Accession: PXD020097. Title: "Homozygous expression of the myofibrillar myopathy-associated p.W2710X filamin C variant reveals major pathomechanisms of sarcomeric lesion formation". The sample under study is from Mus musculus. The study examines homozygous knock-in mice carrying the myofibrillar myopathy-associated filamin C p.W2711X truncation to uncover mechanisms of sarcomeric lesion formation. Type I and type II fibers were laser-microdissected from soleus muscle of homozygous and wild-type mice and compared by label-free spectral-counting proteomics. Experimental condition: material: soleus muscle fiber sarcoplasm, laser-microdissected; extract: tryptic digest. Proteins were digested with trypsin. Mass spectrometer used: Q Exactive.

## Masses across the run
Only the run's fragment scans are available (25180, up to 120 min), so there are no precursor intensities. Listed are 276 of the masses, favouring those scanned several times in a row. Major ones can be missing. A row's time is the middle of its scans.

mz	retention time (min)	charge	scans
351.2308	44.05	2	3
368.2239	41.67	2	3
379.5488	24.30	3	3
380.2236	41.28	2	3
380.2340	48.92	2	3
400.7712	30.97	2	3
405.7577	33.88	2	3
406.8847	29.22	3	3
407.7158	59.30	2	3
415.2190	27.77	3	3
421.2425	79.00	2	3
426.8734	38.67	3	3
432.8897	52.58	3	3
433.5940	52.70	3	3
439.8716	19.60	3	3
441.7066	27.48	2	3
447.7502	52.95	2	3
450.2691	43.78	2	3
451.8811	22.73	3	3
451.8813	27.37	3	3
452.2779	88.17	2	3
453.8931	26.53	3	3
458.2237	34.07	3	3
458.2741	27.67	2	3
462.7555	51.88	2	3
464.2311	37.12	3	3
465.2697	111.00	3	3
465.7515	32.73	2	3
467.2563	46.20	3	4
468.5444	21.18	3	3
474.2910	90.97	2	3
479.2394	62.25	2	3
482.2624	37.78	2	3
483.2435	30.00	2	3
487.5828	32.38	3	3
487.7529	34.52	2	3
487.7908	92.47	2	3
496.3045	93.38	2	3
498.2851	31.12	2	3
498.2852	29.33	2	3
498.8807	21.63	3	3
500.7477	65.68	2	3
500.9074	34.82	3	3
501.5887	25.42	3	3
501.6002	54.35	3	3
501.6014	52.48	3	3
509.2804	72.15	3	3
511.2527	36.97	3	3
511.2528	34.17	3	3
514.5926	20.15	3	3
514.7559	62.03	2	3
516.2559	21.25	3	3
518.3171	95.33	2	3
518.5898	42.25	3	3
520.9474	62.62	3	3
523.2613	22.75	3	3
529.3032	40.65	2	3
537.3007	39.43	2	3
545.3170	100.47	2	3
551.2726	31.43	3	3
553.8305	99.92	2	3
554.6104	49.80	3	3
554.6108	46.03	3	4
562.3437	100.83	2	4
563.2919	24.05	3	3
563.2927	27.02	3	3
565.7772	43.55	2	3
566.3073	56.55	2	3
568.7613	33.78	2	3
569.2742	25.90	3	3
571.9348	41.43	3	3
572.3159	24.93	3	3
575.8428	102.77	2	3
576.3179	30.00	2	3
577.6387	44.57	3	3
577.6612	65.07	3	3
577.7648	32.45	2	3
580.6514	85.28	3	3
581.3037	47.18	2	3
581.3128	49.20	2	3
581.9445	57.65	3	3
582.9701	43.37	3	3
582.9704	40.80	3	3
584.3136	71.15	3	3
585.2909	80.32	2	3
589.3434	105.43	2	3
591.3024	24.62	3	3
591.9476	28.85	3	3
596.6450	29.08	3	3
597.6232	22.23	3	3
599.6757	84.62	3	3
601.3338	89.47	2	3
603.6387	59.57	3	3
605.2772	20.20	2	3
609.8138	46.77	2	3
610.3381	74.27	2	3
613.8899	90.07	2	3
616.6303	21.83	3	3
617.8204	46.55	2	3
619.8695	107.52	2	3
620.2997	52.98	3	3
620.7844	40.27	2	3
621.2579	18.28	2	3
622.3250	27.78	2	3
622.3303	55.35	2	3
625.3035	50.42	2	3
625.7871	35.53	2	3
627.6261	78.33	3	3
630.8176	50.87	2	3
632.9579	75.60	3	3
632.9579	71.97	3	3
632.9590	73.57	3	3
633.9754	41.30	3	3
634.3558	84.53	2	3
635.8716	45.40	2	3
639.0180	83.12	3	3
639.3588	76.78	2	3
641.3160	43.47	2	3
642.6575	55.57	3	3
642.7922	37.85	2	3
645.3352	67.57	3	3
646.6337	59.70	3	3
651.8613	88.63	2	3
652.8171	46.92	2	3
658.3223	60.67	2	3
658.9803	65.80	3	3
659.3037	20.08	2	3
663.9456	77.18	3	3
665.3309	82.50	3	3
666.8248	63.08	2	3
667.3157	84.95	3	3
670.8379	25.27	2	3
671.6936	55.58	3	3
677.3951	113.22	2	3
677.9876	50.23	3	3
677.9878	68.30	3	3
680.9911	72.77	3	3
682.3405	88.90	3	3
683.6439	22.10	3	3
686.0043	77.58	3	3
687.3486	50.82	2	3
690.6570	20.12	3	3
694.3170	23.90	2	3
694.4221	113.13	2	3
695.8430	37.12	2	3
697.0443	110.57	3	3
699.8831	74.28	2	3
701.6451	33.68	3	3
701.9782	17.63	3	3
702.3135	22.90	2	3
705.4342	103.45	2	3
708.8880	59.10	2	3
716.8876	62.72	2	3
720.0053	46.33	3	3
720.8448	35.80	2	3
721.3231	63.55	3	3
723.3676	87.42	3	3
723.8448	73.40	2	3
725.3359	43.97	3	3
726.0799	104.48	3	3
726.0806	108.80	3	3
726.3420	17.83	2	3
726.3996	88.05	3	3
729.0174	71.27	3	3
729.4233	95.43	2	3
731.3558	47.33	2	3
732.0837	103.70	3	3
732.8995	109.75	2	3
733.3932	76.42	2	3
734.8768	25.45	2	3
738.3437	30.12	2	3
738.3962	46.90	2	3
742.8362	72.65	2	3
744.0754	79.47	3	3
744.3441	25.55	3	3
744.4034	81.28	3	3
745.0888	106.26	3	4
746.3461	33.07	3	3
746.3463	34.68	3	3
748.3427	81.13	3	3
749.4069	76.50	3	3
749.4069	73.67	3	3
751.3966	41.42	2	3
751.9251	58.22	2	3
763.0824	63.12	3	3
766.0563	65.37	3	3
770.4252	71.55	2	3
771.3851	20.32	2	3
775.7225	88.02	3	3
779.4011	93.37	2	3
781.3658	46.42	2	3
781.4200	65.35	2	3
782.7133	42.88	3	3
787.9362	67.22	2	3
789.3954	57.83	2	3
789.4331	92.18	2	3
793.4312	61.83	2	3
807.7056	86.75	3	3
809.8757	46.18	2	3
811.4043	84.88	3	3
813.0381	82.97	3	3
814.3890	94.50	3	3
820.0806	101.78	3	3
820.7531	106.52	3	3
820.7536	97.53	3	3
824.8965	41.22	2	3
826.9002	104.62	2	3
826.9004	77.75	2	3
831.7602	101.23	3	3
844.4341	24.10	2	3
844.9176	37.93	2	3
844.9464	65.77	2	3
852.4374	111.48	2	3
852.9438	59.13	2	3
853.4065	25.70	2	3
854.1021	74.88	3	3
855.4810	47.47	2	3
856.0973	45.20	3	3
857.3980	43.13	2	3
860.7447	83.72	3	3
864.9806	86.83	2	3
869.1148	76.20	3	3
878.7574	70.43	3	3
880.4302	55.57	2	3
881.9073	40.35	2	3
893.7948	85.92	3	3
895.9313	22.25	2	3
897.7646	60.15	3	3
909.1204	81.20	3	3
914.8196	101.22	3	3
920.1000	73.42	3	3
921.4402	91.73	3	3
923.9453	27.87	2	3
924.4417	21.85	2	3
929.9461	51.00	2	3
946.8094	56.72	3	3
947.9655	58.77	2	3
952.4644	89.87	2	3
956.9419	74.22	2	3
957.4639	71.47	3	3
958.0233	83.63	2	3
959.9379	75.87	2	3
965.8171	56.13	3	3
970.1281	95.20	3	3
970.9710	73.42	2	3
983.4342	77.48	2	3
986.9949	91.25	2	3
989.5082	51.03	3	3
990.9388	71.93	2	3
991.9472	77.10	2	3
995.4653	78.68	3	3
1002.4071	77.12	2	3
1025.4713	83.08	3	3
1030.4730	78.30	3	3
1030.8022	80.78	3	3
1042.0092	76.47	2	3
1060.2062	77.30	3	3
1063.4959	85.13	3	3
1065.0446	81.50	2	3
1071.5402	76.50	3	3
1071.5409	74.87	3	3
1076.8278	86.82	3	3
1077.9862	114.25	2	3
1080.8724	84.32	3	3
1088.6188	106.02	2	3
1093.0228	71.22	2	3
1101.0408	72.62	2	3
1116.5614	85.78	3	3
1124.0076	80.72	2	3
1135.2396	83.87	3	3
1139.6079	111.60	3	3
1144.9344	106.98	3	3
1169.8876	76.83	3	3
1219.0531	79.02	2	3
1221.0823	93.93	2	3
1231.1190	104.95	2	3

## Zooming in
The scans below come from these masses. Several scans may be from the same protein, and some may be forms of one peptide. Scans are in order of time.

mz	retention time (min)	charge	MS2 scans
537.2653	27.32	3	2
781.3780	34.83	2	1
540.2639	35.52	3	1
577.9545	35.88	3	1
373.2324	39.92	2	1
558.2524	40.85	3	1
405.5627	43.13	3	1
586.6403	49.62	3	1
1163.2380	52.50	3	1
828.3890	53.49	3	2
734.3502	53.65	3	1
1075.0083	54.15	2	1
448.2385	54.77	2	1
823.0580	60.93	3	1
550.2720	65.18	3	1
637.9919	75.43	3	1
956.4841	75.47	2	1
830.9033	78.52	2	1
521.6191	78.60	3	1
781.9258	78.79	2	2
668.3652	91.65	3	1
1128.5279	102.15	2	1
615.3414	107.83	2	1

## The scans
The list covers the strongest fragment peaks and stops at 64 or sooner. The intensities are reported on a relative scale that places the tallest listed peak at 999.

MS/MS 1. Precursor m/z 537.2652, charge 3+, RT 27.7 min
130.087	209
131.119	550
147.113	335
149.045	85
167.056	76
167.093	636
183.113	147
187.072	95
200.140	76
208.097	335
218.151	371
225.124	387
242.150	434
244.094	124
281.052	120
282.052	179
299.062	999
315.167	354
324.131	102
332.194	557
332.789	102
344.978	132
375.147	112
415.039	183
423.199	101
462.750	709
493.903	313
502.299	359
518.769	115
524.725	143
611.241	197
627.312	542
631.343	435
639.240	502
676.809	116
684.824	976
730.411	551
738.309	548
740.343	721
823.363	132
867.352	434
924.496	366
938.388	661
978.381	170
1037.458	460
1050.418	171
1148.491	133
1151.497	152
Call: unknown

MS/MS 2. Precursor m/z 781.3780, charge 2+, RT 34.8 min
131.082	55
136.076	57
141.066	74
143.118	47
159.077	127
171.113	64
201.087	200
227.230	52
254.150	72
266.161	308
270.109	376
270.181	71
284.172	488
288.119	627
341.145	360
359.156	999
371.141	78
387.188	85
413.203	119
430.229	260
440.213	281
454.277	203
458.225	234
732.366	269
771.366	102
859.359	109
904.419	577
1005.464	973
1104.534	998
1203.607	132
Call: ASEAVVTGDYDAVHK (prob. 0.99)
From: Myomesin-3 (Myom3, A2ABU4)
Marked peaks: 131.082: a2; 136.076: Y immonium; 141.066: b2-H2O; 143.118: internal-AV-CO; 159.077: b2; 171.113: internal-AV; 201.087: internal-EA; 266.161: y2-H2O; 270.109: b3-H2O; 270.181: internal-AVV; 284.172: y2; 288.119: b3; 341.145: b4-H2O; 359.156: b4; 387.188: internal-SEAV; 430.229: a5; 440.213: b5-H2O; 454.277: y4; 458.225: b5; 732.366: y6; 904.419: y8; 1005.464: y9; 1104.534: y10; 1203.607: y11

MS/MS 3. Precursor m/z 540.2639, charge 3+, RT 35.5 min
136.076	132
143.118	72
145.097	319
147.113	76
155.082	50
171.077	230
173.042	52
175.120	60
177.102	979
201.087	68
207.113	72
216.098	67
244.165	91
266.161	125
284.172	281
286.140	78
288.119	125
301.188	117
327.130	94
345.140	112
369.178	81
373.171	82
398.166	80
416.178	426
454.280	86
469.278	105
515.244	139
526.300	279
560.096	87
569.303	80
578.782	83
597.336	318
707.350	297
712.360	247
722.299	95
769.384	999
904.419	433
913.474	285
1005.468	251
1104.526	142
Relative to scan 2, this peptide measures about 57.03 Da heavier. Shared peaks include scan 2's y2, y4, y8, y9 and y10. Shifted by that mass: scan 2's b3 to 345.140, b4 to 416.178, b5 to 515.244.
Call: [Carbamidomethyl]-ASEAVVTGDYDAVHK (prob. 0.75)
From: Myomesin-3 (Myom3, A2ABU4), if the peptide is right
Marked peaks: 136.076: Y immonium; 147.113: y1; 216.098: b2; 266.161: y2-H2O; 284.172: y2; 286.140: internal-DAV; 288.119: internal-SEA; 327.130: b3-H2O; 345.140: b3; 373.171: internal-VTGD; 398.166: b4-H2O; 416.178: b4; 454.280: y4; 515.244: b5; 569.303: y5; 904.419: y8; 1005.468: y9; 1104.526: y10

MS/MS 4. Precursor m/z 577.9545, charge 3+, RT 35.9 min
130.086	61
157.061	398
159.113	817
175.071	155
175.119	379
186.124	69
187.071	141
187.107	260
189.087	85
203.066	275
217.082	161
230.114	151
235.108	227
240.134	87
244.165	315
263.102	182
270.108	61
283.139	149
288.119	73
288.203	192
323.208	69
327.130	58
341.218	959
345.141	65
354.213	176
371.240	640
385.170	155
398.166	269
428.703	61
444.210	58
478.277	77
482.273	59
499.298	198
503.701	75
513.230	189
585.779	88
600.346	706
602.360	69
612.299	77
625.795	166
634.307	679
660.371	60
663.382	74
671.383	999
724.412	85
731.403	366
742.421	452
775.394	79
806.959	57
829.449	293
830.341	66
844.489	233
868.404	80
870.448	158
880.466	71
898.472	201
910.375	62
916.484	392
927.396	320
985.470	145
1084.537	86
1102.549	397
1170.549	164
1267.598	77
Call: SVSEAGVGESSAATQPVR (prob. 0.99)
From: Myomesin-3 (Myom3, A2ABU4)
Marked peaks: 157.061: internal-SS-H2O; 159.113: a2; 175.071: internal-SS; 175.119: y1; 186.124: y3 2+; 187.071: internal-GE; 187.107: b2; 189.087: internal-SE-CO; 217.082: internal-SE; 230.114: internal-TQ; 270.108: internal-SEA-H2O; 288.119: internal-SEA; 345.141: internal-SEAG; 354.213: y3-NH3; 371.240: y3; 385.170: b4-H2O; 482.273: y4-NH3; 499.298: y4; 513.230: b6-H2O; 600.346: y5; 612.299: b7-H2O; 671.383: y6; 724.412: y7-H2O; 742.421: y7; 829.449: y8; 898.472: y9-H2O; 916.484: y9; 1084.537: y11-H2O; 1102.549: y11

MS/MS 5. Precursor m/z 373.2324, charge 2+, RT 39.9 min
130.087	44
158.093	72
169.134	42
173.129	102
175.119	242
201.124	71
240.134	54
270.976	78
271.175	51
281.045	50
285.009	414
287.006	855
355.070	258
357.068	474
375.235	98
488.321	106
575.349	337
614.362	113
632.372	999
Call: LGSLSLR (prob. 0.99)
From: Dystrophin (Dmd, P11531) (or a close relative)
Marked peaks: 158.093: y1-NH3; 173.129: internal-SL-CO; 175.119: y1; 201.124: internal-SL; 240.134: b3-H2O; 271.175: y2-NH3; 375.235: y3; 488.321: y4; 575.349: y5; 614.362: y6-H2O; 632.372: y6

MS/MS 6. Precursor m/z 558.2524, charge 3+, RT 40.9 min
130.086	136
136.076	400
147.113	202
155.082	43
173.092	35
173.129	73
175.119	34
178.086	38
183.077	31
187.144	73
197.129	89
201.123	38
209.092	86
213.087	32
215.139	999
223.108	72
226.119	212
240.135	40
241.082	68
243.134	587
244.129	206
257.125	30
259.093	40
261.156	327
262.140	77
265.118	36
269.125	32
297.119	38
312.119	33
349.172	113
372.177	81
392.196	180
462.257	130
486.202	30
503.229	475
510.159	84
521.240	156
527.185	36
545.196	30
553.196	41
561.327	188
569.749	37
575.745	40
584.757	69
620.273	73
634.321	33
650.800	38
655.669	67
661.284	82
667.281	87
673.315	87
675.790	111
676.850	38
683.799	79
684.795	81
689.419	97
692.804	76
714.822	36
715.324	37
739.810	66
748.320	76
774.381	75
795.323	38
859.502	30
Call: no peptide assigned

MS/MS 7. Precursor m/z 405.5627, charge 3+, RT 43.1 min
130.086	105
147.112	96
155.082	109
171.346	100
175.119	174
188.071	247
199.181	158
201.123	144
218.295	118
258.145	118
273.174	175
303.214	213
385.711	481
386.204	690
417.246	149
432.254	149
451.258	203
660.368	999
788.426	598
Call: EALIQDLERK (prob. 0.99)
From: Myotilin (Myot, Q9JIF9)
Marked peaks: 130.086: y1-NH3; 147.112: y1; 273.174: y4 2+; 303.214: y2; 385.711: y6-H2O 2+; 386.204: y6-NH3 2+; 432.254: y3; 451.258: y7 2+; 660.368: y5; 788.426: y6

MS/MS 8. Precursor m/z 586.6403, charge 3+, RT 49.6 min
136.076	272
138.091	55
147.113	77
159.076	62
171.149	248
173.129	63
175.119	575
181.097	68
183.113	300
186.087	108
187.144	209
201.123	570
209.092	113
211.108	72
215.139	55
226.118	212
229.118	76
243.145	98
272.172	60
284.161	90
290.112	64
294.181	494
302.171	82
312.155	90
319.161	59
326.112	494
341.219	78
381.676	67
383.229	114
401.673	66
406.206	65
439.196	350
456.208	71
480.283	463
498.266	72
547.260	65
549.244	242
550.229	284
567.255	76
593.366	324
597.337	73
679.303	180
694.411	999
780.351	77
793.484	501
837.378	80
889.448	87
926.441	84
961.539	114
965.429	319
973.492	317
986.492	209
Call: NKYGSETGQVTISVFK (prob. 0.99)
From: Myomesin-3 (Myom3, A2ABU4)
Marked peaks: 136.076: Y immonium; 147.113: y1; 159.076: internal-TG; 173.129: internal-VT-CO; 183.113: internal-VT-H2O; 186.087: internal-GQ; 187.144: internal-TI-CO; 201.123: internal-VT; 215.139: internal-TI; 226.118: b2-NH3; 243.145: b2; 284.161: internal-TIS-H2O; 294.181: y2; 302.171: internal-TIS; 381.676: b7-H2O 2+; 406.206: b3; 480.283: y4; 593.366: y5; 679.303: b6; 694.411: y6; 780.351: b7; 793.484: y7; 837.378: b8; 961.539: y9-NH3; 965.429: b9

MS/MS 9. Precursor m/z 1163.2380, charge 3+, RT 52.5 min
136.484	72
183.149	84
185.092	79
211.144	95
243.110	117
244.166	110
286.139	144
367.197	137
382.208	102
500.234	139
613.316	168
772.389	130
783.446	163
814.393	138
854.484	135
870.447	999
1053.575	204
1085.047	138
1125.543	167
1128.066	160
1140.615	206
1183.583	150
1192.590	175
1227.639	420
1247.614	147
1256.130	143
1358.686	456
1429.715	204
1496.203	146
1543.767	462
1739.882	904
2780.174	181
Call: IPSTVDSNYQQSSVNQPVNAMSSQAANARPTPK (prob. 0.90)
From: Myotilin (Myot, Q9JIF9)
Marked peaks: 183.149: a2; 185.092: internal-PS; 211.144: b2; 243.110: internal-NQ; 244.166: y2; 286.139: internal-PST; 382.208: internal-PVNA; 500.234: internal-PSTVD; 613.316: b6; 772.389: y15 2+; 783.446: y7; 814.393: b8; 854.484: y8; 870.447: y17 2+; 1053.575: y10; 1125.543: y32 3+; 1128.066: y22 2+; 1140.615: y11; 1183.583: y23-NH3 2+; 1227.639: y12; 1247.614: y24-NH3 2+; 1256.130: y24 2+; 1358.686: y13; 1429.715: y14; 1543.767: y15; 1739.882: y17

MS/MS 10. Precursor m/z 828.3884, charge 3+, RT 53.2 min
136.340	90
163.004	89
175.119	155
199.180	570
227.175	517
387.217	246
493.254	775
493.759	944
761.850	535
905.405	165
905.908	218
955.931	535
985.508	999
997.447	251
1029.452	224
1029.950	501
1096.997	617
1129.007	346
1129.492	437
Call: ILAQM[Oxidation]TGTEYMQDPDEEALRR (prob. 0.90)
From: LIM domain-binding protein 3 (Ldb3, Q9JKS4)
Marked peaks: 175.119: y1; 199.180: a2; 227.175: b2; 387.217: y6 2+; 493.254: y8 2+; 493.759: y8 2+ M+1; 761.850: y12 2+; 905.405: y15 2+; 905.908: y15 2+ M+1; 955.931: y16 2+; 985.508: y8; 997.447: y17-CH4SO 2+; 1029.452: y17 2+; 1029.950: y17 2+ M+1; 1096.997: y19-CH4SO 2+; 1129.007: y19 2+

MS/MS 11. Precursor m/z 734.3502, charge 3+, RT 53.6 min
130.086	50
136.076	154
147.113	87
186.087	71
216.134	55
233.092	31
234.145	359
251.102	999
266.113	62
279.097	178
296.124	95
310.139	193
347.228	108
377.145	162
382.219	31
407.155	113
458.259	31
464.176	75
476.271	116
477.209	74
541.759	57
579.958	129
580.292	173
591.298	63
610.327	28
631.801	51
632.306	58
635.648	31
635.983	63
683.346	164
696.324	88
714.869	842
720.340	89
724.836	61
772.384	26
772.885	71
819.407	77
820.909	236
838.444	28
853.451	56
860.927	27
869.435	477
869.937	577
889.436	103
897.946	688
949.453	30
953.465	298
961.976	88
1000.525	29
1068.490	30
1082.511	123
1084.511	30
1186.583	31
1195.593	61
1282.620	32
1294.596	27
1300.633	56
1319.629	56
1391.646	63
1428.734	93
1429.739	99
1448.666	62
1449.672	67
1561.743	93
Call: DYQGPPDPQRVEVEDEISK (prob. 0.99)
From: Myomesin-3 (Myom3, A2ABU4)
Marked peaks: 130.086: y1-NH3; 136.076: Y immonium; 147.113: y1; 186.087: internal-QG; 216.134: y2-H2O; 234.145: y2; 251.102: a2; 279.097: b2; 310.139: internal-PPD; 347.228: y3; 382.219: internal-PQR; 407.155: b3; 458.259: y4-H2O; 464.176: b4; 476.271: y4; 591.298: y5; 610.327: internal-PQRVE; 714.869: y12 2+; 720.340: y6; 772.384: y13 2+; 819.407: y7; 820.909: y14 2+; 860.927: y15-NH3 2+; 869.435: y15 2+; 869.937: y15 2+ M+1; 889.436: y16-NH3 2+; 897.946: y16 2+; 953.465: y17-NH3 2+; 961.976: y17 2+; 1186.583: y10-NH3; 1428.734: y12; 1429.739: y12 M+1

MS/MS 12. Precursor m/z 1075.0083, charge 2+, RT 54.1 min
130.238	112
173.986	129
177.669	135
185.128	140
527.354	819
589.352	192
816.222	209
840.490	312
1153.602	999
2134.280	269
Call: ALNQYGM[Oxidation]SDPSEPSEPVALK (prob. 0.60)
From: Myomesin-3 (Myom3, A2ABU4), if the peptide is right
Marked peaks: 185.128: b2; 527.354: y5; 840.490: y8; 1153.602: y11

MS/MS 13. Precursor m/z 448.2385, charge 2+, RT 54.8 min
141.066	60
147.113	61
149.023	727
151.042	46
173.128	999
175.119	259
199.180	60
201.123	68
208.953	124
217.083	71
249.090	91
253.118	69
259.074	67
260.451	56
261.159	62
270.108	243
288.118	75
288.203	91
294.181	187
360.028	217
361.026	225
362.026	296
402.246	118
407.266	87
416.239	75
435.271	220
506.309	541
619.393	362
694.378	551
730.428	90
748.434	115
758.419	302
Call: M[Oxidation]ELAFLR (prob. 0.99)
From: Myomesin-3 (Myom3, A2ABU4)
Marked peaks: 175.119: y1; 249.090: a2; 259.074: b2-H2O; 288.203: y2; 416.239: precursor-CH4SO 2+; 435.271: y3; 506.309: y4; 619.393: y5; 730.428: y6-H2O; 748.434: y6

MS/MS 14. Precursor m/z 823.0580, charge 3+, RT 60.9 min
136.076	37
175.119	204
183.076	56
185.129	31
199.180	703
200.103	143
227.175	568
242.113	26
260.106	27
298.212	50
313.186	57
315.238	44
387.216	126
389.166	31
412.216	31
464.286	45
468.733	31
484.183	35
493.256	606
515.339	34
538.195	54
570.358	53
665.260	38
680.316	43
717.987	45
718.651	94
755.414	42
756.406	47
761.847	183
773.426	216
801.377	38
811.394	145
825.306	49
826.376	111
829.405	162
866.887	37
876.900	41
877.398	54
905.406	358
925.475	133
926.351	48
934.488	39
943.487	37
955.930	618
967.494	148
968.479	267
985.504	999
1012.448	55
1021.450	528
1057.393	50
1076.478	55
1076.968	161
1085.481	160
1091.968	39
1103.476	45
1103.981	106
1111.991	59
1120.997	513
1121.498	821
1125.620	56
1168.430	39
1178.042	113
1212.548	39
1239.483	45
Compared with scan 10, this peptide measures about 15.99 Da lighter. Recurring here: that scan's b2, y1, y6 2+, y8, y8 2+, y12 2+, y15 2+ and y16 2+. Moved by the same mass, divided by the ion's charge: scan 10's y17 2+ to 1021.450, y19 2+ to 1120.997.
Call: ILAQMTGTEYMQDPDEEALRR (prob. 0.99)
From: LIM domain-binding protein 3 (Ldb3, Q9JKS4)
Marked peaks: 136.076: Y immonium; 175.119: y1; 185.129: internal-LA; 199.180: a2; 200.103: internal-AQ; 227.175: b2; 260.106: internal-QM; 298.212: b3; 313.186: internal-LAQ; 387.216: y6 2+; 389.166: internal-TGTE; 493.256: y8 2+; 515.339: y4; 538.195: internal-YMQD; 680.316: y11 2+; 755.414: y6-H2O; 756.406: y6-NH3; 761.847: y12 2+; 773.426: y6; 826.376: y13 2+; 876.900: y14 2+; 877.398: y14 2+ M+1; 905.406: y15 2+; 955.930: y16 2+; 967.494: y8-H2O; 968.479: y8-NH3; 985.504: y8; 1012.448: y17-H2O 2+; 1021.450: y17 2+; 1076.478: y18-H2O 2+; 1076.968: y18-NH3 2+; 1085.481: y18 2+; 1111.991: y19-H2O 2+; 1120.997: y19 2+; 1121.498: y19 2+ M+1

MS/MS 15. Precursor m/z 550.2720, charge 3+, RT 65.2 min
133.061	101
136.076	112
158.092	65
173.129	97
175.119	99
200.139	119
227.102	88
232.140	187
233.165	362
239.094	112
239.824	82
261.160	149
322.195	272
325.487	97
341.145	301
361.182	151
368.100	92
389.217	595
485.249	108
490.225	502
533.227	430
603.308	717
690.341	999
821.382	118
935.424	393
Call: FIQVPENMSIEEGR (prob. 0.99)
From: Myotilin (Myot, Q9JIF9)
Marked peaks: 158.092: y1-NH3; 175.119: y1; 227.102: internal-PE; 232.140: y2; 233.165: a2; 261.160: b2; 341.145: internal-PEN; 361.182: y3; 389.217: b3; 490.225: y4; 603.308: y5; 690.341: y6; 821.382: y7; 935.424: y8

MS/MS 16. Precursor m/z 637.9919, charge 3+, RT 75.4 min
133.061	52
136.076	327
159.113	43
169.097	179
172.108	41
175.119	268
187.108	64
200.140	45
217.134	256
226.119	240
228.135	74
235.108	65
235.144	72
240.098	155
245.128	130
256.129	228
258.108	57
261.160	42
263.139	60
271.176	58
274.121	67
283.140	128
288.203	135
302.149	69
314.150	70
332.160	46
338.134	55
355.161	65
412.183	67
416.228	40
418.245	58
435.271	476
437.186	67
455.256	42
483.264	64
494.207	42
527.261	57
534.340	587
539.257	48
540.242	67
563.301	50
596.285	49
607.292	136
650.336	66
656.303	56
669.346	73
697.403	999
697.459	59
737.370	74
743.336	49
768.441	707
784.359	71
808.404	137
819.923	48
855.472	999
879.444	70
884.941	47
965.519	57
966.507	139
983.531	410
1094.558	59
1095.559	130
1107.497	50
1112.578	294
Call: VSSPFGPQEQSAYVFIR (prob. 0.99)
From: Myomesin-3 (Myom3, A2ABU4)
Marked peaks: 136.076: Y immonium; 159.113: a2; 169.097: b2-H2O; 175.119: y1; 187.108: b2; 217.134: internal-PF-CO; 226.119: internal-PQ; 235.108: internal-AY; 235.144: internal-YV-CO; 240.098: internal-QE-H2O; 245.128: internal-PF; 256.129: b3-H2O; 258.108: internal-QE; 261.160: internal-FI; 263.139: internal-YV; 271.176: y2-NH3; 283.140: internal-GPQ; 288.203: y2; 302.149: internal-PFG; 314.150: internal-SPF-H2O; 332.160: internal-SPF; 355.161: internal-PQE; 412.183: internal-GPQE; 418.245: y3-NH3; 435.271: y3; 483.264: y8-H2O 2+; 527.261: internal-PFGPQ; 534.340: y4; 656.303: internal-PFGPQE; 669.346: y11 2+; 697.403: y5; 768.441: y6; 819.923: y14 2+; 855.472: y7; 965.519: y8-H2O; 966.507: y8-NH3; 983.531: y8; 1094.558: y9-H2O; 1112.578: y9

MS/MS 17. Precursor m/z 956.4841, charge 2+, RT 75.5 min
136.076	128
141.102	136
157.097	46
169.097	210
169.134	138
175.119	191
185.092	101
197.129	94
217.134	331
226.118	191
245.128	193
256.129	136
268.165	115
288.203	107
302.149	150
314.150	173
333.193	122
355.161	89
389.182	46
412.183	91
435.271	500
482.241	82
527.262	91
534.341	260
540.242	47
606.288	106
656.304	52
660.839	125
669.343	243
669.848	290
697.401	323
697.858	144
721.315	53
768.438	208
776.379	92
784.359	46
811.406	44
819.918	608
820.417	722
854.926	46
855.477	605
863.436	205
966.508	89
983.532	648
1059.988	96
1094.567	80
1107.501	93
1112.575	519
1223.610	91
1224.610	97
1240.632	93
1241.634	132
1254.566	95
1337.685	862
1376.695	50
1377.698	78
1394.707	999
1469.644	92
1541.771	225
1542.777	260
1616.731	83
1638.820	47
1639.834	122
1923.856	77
The same neutral mass as scan 16, in a different charge state and at about the same time. The peaks in common include scan 16's y4, y5, y6, y7, y8, y9, y11 2+ and y14 2+.
Call: VSSPFGPQEQSAYVFIR (prob. 0.99)
From: Myomesin-3 (Myom3, A2ABU4)
Marked peaks: 136.076: Y immonium; 157.097: internal-SP-CO; 169.097: b2-H2O; 175.119: y1; 185.092: internal-SP; 217.134: internal-PF-CO; 226.118: internal-PQ; 245.128: internal-PF; 256.129: b3-H2O; 288.203: y2; 302.149: internal-PFG; 355.161: internal-PQE; 389.182: internal-SPFG; 412.183: internal-GPQE; 435.271: y3; 527.262: internal-PFGPQ; 534.341: y4; 656.304: internal-PFGPQE; 660.839: y11-NH3 2+; 669.343: y11 2+; 669.848: y11 2+ M+1; 697.401: y5; 697.858: y12 2+; 768.438: y6; 811.406: y14-NH3 2+; 819.918: y14 2+; 820.417: y14 2+ M+1; 854.926: y15-NH3 2+; 855.477: y7; 863.436: y15 2+; 966.508: y8-NH3; 983.532: y8; 1094.567: y9-H2O; 1112.575: y9; 1223.610: y10-NH3; 1224.610: y10-NH3 M+1; 1240.632: y10; 1241.634: y10 M+1; 1337.685: y11; 1376.695: y12-H2O; 1377.698: y12-H2O M+1; 1394.707: y12; 1541.771: y13; 1542.777: y13 M+1; 1638.820: y14
Probably co-isolated: APVYSGSSPVSGYFVDFKEEDSGEWK (3+), giving 268.165: b3; 333.193: y2; 606.288: y5; 721.315: y6; 1107.501: y9; 1254.566: y10

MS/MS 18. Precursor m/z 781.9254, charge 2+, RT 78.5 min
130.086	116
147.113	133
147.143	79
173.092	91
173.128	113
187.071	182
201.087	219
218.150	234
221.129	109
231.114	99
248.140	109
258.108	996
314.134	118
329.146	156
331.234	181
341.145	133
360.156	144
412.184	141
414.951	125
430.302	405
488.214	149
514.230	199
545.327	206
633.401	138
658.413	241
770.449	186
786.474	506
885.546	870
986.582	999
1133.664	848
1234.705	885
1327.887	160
Call: AGEATFTVQLDVLAK (prob. 0.99)
From: Myotilin (Myot, Q9JIF9)
Marked peaks: 130.086: y1-NH3; 147.113: y1; 173.092: internal-AT; 187.071: internal-GE; 201.087: internal-EA; 218.150: y2; 258.108: b3; 329.146: b4; 331.234: y3; 412.184: b5-H2O; 430.302: y4; 545.327: y5; 658.413: y6; 786.474: y7; 885.546: y8; 986.582: y9; 1133.664: y10; 1234.705: y11

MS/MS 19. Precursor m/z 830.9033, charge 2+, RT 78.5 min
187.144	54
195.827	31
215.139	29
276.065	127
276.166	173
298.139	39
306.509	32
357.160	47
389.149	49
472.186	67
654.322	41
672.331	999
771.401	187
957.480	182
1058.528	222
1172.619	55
Call: DC[Carbamidomethyl]LTLTWVPPSDTR (prob. 0.99)
From: Myomesin-3 (Myom3, A2ABU4)
Marked peaks: 187.144: internal-LT-CO; 215.139: internal-LT; 276.065: b2; 276.166: y2; 389.149: b3; 472.186: b4-H2O; 654.322: y6-H2O; 672.331: y6; 771.401: y7; 957.480: y8; 1058.528: y9

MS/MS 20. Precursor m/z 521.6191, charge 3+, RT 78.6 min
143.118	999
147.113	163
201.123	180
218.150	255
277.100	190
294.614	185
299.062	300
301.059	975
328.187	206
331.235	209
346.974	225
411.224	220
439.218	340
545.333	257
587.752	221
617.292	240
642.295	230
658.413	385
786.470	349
The same neutral mass as scan 18, in a different charge state and at about the same time. Recurring here: that scan's y1, y2, y3, y5, y6 and y7.
Call: AGEATFTVQLDVLAK (prob. 0.90)
From: Myotilin (Myot, Q9JIF9)
Marked peaks: 147.113: y1; 201.123: y2-NH3; 218.150: y2; 328.187: internal-LDV; 331.235: y3; 545.333: y5; 658.413: y6; 786.470: y7

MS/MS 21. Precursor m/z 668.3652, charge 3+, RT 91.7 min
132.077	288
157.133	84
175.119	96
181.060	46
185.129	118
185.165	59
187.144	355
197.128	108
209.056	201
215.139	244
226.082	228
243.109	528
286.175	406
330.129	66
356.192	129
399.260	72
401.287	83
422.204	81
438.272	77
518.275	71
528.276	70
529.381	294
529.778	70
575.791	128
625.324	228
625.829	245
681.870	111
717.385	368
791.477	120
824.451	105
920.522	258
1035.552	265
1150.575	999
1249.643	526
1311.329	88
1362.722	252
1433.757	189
Call: NQITLALVDDEFDKLLR (prob. 0.99)
From: Myomesin-3 (Myom3, A2ABU4)
Marked peaks: 157.133: internal-LA-CO; 175.119: y1; 185.129: internal-LA; 187.144: internal-IT-CO; 197.128: internal-IT-H2O; 215.139: internal-IT; 226.082: b2-NH3; 243.109: b2; 286.175: internal-TLA; 330.129: internal-VDD; 356.192: b3; 399.260: internal-ITLA; 401.287: y3; 518.275: y8 2+; 529.381: y4; 575.791: y9 2+; 625.324: y10 2+; 625.829: y10 2+ M+1; 681.870: y11 2+; 717.385: y12 2+; 791.477: y6; 824.451: y14 2+; 920.522: y7; 1035.552: y8; 1150.575: y9; 1249.643: y10; 1362.722: y11; 1433.757: y12

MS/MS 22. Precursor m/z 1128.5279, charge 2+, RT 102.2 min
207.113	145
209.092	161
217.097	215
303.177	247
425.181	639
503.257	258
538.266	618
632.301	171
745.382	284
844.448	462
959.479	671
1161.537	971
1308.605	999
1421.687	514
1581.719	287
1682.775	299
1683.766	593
Call: EPFSLTC[Carbamidomethyl]LFSDDVLEAEQR (prob. 0.99)
From: Myomesin-3 (Myom3, A2ABU4)
Marked peaks: 209.092: b2-H2O; 303.177: y2; 503.257: y4; 632.301: y5; 745.382: y6; 844.448: y7; 959.479: y8; 1161.537: y10; 1308.605: y11; 1421.687: y12; 1581.719: y13; 1682.775: y14; 1683.766: y14 M+1

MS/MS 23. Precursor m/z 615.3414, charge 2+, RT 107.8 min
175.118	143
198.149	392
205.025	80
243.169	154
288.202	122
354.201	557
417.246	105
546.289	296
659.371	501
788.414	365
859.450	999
Call: AKELELEEIR (prob. 0.99)
From: Leucine-rich repeat and coiled-coil domain-containing protein 1 (Lrrcc1, Q69ZB0)
Marked peaks: 175.118: y1; 288.202: y2; 417.246: y3; 546.289: y4; 659.371: y5; 788.414: y6

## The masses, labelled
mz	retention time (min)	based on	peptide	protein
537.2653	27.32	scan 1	no label	-
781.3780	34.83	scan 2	ASEAVVTGDYDAVHK	Myom3
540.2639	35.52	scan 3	[Carbamidomethyl]-ASEAVVTGDYDAVHK (uncertain)	Myom3, if the peptide is right
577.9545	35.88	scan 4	SVSEAGVGESSAATQPVR	Myom3
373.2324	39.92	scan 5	LGSLSLR	Dmd (or a close relative)
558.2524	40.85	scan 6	no label	-
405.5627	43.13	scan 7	EALIQDLERK	Myot
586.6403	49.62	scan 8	NKYGSETGQVTISVFK	Myom3
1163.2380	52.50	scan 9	IPSTVDSNYQQSSVNQPVNAMSSQAANARPTPK	Myot
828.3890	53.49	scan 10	ILAQM[Oxidation]TGTEYMQDPDEEALRR	Ldb3
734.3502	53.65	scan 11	DYQGPPDPQRVEVEDEISK	Myom3
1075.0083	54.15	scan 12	ALNQYGM[Oxidation]SDPSEPSEPVALK (uncertain)	Myom3, if the peptide is right
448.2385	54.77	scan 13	M[Oxidation]ELAFLR	Myom3
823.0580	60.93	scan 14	ILAQMTGTEYMQDPDEEALRR	Ldb3
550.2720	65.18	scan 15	FIQVPENMSIEEGR	Myot
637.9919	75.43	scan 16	VSSPFGPQEQSAYVFIR	Myom3
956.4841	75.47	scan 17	VSSPFGPQEQSAYVFIR	Myom3
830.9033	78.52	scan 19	DC[Carbamidomethyl]LTLTWVPPSDTR	Myom3
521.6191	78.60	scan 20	AGEATFTVQLDVLAK	Myot
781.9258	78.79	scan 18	AGEATFTVQLDVLAK	Myot
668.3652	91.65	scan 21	NQITLALVDDEFDKLLR	Myom3
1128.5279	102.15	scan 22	EPFSLTC[Carbamidomethyl]LFSDDVLEAEQR	Myom3
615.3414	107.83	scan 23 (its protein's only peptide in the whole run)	AKELELEEIR	Lrrcc1 (rests on one peptide)

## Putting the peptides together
- Scans 2, 4, 8, 11, 13, 16, 17, 19, 21 and 22: 9 peptides of Myomesin-3 (Myom3, A2ABU4). These scans cover residues 111-117, 286-304, 348-364, 388-401, 462-476, 677-694, 937-955, 1091-1107 and 1413-1428 of its 1439 residues. Scans 3 and 12 may belong here too.
- Scans 7, 9, 15, 18 and 20: 4 peptides of Myotilin (Myot, Q9JIF9). These scans cover residues 111-143, 154-163, 250-263 and 327-341 of its 496 residues.